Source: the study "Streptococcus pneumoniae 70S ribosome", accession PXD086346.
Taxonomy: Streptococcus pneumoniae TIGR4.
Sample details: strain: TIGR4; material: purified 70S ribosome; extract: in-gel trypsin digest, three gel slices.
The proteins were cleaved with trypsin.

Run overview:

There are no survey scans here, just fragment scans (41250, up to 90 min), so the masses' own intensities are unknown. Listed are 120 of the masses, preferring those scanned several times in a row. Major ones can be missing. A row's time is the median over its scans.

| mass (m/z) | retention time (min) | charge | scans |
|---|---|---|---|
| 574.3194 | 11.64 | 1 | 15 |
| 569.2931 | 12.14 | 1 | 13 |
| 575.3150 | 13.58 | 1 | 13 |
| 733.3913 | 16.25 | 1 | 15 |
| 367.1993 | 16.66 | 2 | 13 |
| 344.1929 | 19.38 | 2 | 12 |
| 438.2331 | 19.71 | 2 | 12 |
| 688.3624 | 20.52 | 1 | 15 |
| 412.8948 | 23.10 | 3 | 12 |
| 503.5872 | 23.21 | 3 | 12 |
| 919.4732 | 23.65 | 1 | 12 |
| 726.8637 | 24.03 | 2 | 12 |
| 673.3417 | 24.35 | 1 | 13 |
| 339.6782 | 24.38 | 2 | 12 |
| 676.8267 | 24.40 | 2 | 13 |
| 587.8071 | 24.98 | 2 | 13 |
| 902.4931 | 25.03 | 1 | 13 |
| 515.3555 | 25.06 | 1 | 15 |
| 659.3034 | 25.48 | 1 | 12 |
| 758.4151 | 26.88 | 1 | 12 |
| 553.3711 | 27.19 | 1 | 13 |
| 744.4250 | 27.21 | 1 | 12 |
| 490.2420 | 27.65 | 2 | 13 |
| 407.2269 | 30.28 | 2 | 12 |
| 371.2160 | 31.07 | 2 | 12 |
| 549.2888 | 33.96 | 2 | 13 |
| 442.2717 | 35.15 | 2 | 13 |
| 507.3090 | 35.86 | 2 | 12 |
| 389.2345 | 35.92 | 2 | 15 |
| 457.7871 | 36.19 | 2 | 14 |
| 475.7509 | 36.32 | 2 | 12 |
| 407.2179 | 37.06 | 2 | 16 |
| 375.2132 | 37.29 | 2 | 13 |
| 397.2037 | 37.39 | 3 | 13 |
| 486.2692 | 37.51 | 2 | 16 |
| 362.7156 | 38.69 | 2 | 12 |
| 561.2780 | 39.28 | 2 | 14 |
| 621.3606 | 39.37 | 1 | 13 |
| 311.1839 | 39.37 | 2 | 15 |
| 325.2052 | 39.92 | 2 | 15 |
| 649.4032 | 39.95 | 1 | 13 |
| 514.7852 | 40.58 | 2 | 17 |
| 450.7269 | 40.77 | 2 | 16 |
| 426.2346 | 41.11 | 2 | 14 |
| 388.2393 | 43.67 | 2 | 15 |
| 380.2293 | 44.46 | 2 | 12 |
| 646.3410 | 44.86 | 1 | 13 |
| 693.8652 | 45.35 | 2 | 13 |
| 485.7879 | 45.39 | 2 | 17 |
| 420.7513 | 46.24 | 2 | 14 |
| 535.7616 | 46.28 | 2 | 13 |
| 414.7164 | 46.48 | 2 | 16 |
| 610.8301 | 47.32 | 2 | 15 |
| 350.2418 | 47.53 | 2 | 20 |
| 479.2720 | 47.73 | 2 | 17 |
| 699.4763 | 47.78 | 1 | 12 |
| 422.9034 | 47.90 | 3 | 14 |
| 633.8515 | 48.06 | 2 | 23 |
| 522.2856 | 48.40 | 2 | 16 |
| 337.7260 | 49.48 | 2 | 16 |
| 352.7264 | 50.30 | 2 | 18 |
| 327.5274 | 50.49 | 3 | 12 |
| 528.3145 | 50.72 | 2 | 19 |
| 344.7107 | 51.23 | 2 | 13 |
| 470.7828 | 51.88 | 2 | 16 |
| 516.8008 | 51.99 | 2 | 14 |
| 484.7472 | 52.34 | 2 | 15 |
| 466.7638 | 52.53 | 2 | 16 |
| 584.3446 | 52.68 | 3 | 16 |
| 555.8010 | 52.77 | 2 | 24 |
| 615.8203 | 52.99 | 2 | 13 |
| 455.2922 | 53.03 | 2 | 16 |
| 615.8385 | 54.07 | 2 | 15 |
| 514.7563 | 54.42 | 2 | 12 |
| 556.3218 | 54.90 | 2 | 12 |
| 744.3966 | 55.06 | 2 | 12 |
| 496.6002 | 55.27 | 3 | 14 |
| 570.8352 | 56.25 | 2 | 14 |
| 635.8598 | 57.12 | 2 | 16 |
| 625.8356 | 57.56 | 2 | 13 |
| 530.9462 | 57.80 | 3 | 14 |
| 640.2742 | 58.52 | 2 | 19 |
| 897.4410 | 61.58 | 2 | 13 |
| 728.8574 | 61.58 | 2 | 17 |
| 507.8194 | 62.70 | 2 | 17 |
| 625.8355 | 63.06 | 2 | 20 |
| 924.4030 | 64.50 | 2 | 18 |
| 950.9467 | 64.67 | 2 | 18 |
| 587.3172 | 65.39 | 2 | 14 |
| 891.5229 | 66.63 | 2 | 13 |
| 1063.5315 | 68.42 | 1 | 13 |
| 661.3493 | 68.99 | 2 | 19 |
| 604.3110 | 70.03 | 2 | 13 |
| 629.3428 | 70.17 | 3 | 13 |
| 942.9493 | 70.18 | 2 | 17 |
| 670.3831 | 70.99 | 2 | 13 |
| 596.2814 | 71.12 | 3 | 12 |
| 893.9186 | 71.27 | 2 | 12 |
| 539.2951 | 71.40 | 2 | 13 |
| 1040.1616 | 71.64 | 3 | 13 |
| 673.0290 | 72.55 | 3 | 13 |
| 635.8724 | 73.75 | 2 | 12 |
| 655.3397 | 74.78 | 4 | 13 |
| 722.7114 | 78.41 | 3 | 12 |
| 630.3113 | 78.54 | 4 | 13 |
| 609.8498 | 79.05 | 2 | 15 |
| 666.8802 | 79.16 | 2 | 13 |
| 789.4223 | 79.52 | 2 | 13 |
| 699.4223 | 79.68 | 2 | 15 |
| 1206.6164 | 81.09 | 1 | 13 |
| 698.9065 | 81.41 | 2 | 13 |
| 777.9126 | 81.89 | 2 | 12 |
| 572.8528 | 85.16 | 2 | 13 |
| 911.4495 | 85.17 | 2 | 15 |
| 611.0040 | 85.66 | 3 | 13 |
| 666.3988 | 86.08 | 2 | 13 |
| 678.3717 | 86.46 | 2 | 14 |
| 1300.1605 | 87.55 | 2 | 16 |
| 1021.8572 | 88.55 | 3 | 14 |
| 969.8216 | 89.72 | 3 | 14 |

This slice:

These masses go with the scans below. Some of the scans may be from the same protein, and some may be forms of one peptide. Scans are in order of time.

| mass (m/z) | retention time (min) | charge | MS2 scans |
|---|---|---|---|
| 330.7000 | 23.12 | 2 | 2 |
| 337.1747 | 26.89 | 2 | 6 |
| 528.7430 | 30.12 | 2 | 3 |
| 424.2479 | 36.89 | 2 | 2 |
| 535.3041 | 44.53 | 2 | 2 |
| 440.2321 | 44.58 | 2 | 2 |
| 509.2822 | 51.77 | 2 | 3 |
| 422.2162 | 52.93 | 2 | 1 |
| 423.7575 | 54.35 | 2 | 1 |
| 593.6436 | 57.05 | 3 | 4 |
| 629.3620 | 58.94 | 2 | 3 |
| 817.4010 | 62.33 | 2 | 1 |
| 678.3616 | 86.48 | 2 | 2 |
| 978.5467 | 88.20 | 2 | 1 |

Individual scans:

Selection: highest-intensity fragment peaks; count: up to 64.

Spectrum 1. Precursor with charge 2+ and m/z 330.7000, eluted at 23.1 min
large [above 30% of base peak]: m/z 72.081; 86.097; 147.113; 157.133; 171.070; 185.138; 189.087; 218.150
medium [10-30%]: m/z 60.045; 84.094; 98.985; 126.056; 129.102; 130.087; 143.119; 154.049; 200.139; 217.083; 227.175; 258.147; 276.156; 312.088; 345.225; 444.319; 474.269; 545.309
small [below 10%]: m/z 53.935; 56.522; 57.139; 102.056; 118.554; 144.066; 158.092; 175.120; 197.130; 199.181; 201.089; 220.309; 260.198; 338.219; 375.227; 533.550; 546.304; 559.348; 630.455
Proposed sequence: no peptide assigned

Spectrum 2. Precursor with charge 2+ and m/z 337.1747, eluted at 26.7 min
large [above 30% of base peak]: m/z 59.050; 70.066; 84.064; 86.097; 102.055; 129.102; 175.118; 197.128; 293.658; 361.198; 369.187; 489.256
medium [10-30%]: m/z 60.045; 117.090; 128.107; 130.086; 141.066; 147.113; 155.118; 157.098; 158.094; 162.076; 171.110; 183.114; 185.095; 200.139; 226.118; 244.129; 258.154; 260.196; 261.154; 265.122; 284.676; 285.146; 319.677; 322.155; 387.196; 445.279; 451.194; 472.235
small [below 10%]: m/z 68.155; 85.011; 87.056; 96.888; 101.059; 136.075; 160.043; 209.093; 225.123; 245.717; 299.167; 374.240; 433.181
Proposed sequence: no confident match

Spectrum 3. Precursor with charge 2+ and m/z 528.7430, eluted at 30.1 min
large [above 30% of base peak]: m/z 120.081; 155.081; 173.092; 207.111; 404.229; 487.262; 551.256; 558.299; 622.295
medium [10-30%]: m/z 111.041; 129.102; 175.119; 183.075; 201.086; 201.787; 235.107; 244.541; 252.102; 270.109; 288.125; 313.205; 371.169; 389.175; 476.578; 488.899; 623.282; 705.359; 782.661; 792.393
Proposed sequence: EASFAM(ox)GATR - 99%
Interpreted peaks: F immonium = 120.081 | y6-CH4SO = 558.299 | y4 = 404.229 | y5-CH4SO = 487.262 | a2 = 173.092 | y6 = 622.295 | y5 = 551.256 | int SF-CO = 207.111 | b2-H2O = 183.075 | b3-H2O = 270.109 | y1 = 175.119 | b2 = 201.086 | y8-CH4SO = 792.393 | int SF = 235.107

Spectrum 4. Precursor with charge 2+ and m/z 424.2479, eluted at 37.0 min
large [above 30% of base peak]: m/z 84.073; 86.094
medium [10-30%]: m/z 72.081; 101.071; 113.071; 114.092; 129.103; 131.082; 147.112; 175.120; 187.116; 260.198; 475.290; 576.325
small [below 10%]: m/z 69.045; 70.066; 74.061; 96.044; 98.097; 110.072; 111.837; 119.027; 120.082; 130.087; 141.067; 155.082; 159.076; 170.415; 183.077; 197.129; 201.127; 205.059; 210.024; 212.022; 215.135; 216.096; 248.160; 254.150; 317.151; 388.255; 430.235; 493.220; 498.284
Proposed sequence: GTLTSQLK - 99%
Interpreted peaks: L/I immonium = 86.094 | y1-H2O = 129.103 | a2 = 131.082 | y1 = 147.112 | y5 = 576.325 | y4 = 475.290 | y2 = 260.198 | Q immonium = 101.071 | b3-H2O = 254.150 | y1-NH3 = 130.087 | T immonium = 74.061 | b2 = 159.076 | int SQ = 216.096 | b2-H2O = 141.067 | y3 = 388.255

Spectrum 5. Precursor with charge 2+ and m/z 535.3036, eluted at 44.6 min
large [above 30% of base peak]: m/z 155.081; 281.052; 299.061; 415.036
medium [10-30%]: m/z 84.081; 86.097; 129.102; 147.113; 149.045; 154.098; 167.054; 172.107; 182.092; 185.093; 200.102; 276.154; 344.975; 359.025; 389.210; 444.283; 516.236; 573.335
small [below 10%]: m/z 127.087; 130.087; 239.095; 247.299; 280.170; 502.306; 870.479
Proposed sequence: QAPSIALGNAK - 99%
Interpreted peaks: a2 = 172.107 | y6 = 573.335 | L/I immonium = 86.097 | b2-H2O = 182.092 | y1-H2O = 129.102 | y1 = 147.113 | b2 = 200.102 | K-NH3 immonium = 84.081 | y4 = 389.210 | y1-NH3 = 130.087 | y5 = 502.306

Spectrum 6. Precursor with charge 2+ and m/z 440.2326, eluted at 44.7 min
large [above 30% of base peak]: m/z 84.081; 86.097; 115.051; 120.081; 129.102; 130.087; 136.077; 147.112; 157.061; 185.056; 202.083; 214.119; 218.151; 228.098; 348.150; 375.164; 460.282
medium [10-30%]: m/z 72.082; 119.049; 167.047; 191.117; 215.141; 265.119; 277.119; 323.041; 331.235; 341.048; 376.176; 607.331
Proposed sequence: SNAFEIAK - 99%
Interpreted peaks: y1 = 147.112 | y2 = 218.151 | y1-H2O = 129.102 | b2 = 202.083 | F immonium = 120.081 | K-NH3 immonium = 84.081 | L/I immonium = 86.097 | y1-NH3 = 130.087 | y4 = 460.282 | b2-NH3 = 185.056 | y3 = 331.235 | int FE = 277.119

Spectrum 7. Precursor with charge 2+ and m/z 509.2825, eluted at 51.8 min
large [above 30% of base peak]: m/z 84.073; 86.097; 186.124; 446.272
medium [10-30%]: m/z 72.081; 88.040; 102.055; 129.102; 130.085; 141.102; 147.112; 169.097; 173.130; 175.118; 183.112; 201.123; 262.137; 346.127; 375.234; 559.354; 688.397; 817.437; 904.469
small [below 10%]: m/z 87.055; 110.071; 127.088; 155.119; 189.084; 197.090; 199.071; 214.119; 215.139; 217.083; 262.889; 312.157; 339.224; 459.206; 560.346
Proposed sequence: LSEEIASLR - 99%
Interpreted peaks: L/I immonium = 86.097 | y4 = 446.272 | a2 = 173.130 | y5 = 559.354 | b2 = 201.123 | y1 = 175.118 | E immonium = 102.055 | y8 = 904.469 | y6 = 688.397 | b2-H2O = 183.112 | y7 = 817.437 | y3 = 375.234 | int SE = 217.083 | b3-H2O = 312.157 | int SE-CO = 189.084 | b4 = 459.206 | int SE-H2O = 199.071

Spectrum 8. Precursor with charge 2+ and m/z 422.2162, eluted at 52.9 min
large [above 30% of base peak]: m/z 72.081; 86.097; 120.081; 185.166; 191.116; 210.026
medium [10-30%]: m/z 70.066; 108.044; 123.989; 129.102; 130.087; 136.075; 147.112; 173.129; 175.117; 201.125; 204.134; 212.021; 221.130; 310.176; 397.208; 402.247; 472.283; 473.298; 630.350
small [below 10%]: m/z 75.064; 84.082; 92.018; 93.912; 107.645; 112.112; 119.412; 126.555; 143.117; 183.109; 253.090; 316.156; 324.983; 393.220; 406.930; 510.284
Proposed sequence: AFDLSYK - 65%
Interpreted peaks: F immonium = 120.081 | L/I immonium = 86.097 | a2 = 191.116 | y1 = 147.112 | Y immonium = 136.075 | y1-H2O = 129.102 | y2 = 310.176 | y1-NH3 = 130.087 | y3 = 397.208 | K-NH3 immonium = 84.082 | y4 = 510.284

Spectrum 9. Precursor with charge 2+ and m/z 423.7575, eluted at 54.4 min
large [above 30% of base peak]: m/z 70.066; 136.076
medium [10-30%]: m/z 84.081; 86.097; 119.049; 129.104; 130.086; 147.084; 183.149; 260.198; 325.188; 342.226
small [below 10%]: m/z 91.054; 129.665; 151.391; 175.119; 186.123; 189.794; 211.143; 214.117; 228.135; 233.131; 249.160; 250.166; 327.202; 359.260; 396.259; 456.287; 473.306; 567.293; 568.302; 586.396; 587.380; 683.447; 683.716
Proposed sequence: YPINVLK - 99%
Interpreted peaks: Y immonium = 136.076 | P immonium = 70.066 | L/I immonium = 86.097 | int PIN = 325.188 | y6²⁺ = 342.226 | int PI-CO = 183.149 | y1-NH3 = 130.086 | K-NH3 immonium = 84.081 | y1-H2O = 129.104 | y2 = 260.198 | y4 = 473.306 | y5 = 586.396 | int INV = 327.202 | int IN = 228.135 | y6 = 683.447 | a2 = 233.131 | int PI = 211.143 | int NV = 214.117 | y3 = 359.260 | int NV-CO = 186.123 | y4-NH3 = 456.287

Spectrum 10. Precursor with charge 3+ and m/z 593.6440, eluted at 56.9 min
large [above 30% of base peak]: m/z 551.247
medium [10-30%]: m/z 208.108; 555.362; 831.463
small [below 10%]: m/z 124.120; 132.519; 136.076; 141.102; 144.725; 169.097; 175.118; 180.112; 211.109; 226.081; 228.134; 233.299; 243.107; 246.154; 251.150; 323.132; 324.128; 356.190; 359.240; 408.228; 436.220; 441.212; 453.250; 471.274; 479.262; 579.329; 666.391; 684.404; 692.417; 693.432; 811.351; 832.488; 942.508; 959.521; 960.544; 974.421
Proposed sequence: IPNQDENYILVAPHR - 90%
Interpreted peaks: b5-NH3 = 551.247 | b4-NH3 = 436.220 | y6 = 692.417 | y1 = 175.118 | y5 = 579.329 | Y immonium = 136.076 | b7 = 811.351 | int NQ = 243.107 | b4 = 453.250 | int AP-CO = 141.102 | b8 = 974.421 | int AP = 169.097
Likely also present: INQFEPVLAR, 2+, precursor 593.83. Ions: b2 = 228.134 | y2 = 246.154 | b3 = 356.190 | y3 = 359.240 | y5 = 555.362 | y6 = 684.404 | y7 = 831.463 | y8 = 959.521

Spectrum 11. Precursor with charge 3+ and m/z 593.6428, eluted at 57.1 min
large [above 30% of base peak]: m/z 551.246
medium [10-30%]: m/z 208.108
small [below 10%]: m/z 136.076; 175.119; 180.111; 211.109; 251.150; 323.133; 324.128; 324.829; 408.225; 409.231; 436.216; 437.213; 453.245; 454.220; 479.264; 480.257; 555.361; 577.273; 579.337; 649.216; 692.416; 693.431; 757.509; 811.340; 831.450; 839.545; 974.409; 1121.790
The same precursor as scan 10 and at about the same time. Recurring here: that scan's b4, b8, y1, y5 and y6.
Proposed sequence: IPNQDENYILVAPHR - 90%
Interpreted peaks: b5-NH3 = 551.246 | b4-NH3 = 436.216 | y6 = 692.416 | Y immonium = 136.076 | y5 = 579.337 | y1 = 175.119 | y3 = 409.231 | b4 = 453.245 | b8 = 974.409

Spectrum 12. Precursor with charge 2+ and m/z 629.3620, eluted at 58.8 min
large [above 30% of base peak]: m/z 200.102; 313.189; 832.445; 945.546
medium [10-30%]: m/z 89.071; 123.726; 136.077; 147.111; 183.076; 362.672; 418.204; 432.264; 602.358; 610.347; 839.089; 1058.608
Proposed sequence: AQLLTEGIVASR - 90%
Interpreted peaks: b2 = 200.102 | y8 = 832.445 | b3 = 313.189 | y9 = 945.546 | y6 = 602.358 | b2-NH3 = 183.076 | y10 = 1058.608 | y4 = 432.264

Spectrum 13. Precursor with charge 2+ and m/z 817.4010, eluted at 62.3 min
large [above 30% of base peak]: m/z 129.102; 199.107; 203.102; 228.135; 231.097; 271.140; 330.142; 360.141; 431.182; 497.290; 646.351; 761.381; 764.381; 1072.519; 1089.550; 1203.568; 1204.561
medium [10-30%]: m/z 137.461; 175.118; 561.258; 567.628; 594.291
Proposed sequence: TEEAINTIDEQLTR at M+1 - 75%; or TEEAIN(deam)TIDEQLTR - 10%
A deamidated peptide is hard to tell from a heavier isotope of the unmodified one.
Interpreted peaks (top candidate): y9 = 1089.550 | b2 = 231.097 | a2 = 203.102 | b4 = 431.182 | y5 = 646.351 | b3 = 360.141 | y9-NH3 = 1072.519 | y6 = 761.381 | int IN = 228.135 | y1 = 175.118

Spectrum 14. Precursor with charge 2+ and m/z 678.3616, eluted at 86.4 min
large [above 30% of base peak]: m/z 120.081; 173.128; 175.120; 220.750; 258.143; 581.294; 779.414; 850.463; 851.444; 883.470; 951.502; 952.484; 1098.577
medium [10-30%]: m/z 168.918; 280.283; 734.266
Proposed sequence: SGIFTAVVFGMAR - 99%
Interpreted peaks: y9 = 951.502 | y8 = 850.463 | F immonium = 120.081 | y7 = 779.414 | b3 = 258.143 | y10 = 1098.577 | y5 = 581.294 | y1 = 175.120

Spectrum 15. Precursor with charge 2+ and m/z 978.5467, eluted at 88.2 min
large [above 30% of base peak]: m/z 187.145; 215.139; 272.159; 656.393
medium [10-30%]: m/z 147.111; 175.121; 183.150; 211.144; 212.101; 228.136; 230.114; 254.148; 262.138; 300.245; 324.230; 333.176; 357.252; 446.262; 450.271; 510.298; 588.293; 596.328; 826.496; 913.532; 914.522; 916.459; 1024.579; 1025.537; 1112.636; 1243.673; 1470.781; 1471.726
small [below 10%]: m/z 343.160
Proposed sequence: TLGLTQVMAQSGLPILADK - 99%
Interpreted peaks: y6 = 656.393 | b3 = 272.159 | b2 = 215.139 | a2 = 187.145 | int TQ = 230.114 | y4 = 446.262 | y12 = 1243.673 | y9 = 913.532 | y11 = 1112.636 | y3 = 333.176 | y8 = 826.496 | int LP-CO = 183.150 | b3-H2O = 254.148 | y10-NH3 = 1024.579 | b10-H2O = 1025.537 | y14 = 1470.781 | y2 = 262.138 | int LP = 211.144 | y1 = 147.111 | int TQ-H2O = 212.101

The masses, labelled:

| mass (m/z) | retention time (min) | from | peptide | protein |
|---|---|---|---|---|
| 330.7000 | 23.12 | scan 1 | not assigned | - |
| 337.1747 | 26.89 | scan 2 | not assigned | - |
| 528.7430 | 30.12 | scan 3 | EASFAM(ox)GATR | Phosphate transport system permease protein (A0A0H2UQJ5) |
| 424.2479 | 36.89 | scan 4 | GTLTSQLK | mutS2 |
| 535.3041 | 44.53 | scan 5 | QAPSIALGNAK | Na/Pi cotransporter II-related protein (A0A0H2UNQ0) |
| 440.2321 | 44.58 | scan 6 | SNAFEIAK | mutS2 |
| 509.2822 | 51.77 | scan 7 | LSEEIASLR | mutS2 |
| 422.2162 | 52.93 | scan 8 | AFDLSYK (uncertain) | Na/Pi cotransporter II-related protein (A0A0H2UNQ0), if the peptide is right |
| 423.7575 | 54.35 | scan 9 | YPINVLK | plsC |
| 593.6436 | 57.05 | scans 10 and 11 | IPNQDENYILVAPHR | plsC |
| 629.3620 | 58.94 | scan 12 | AQLLTEGIVASR | mutS2 |
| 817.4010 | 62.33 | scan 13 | TEEAINTIDEQLTR at M+1 (uncertain) | Na/Pi cotransporter II-related protein (A0A0H2UNQ0) |
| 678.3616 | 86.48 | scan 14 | SGIFTAVVFGMAR | Phosphate transport system permease protein (A0A0H2UQJ5) |
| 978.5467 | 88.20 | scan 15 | TLGLTQVMAQSGLPILADK | mutS2 |

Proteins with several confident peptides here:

- Scans 3 and 14: 2 peptides of Phosphate transport system permease protein (SP_1399, A0A0H2UQJ5). These scans cover residues 188-197 and 211-223 of its 305 residues.
- Scans 4, 6, 7, 12 and 15: 5 peptides of Endonuclease MutS2 (mutS2, Q97SG5). These scans cover residues 177-188, 228-236, 340-358, 482-489 and 644-651 of its 778 residues.
- Scans 5 and 13: 2 peptides of Na/Pi cotransporter II-related protein (SP_0496, A0A0H2UNQ0). These scans cover residues 335-345 and 380-393 of its 543 residues. Scan 8 may belong here too.
- Scans 9, 10 and 11: 2 peptides of 1-acyl-sn-glycerol-3-phosphate acyltransferase (plsC, Q8DNY1). These scans cover residues 44-58 and 113-119 of its 264 residues.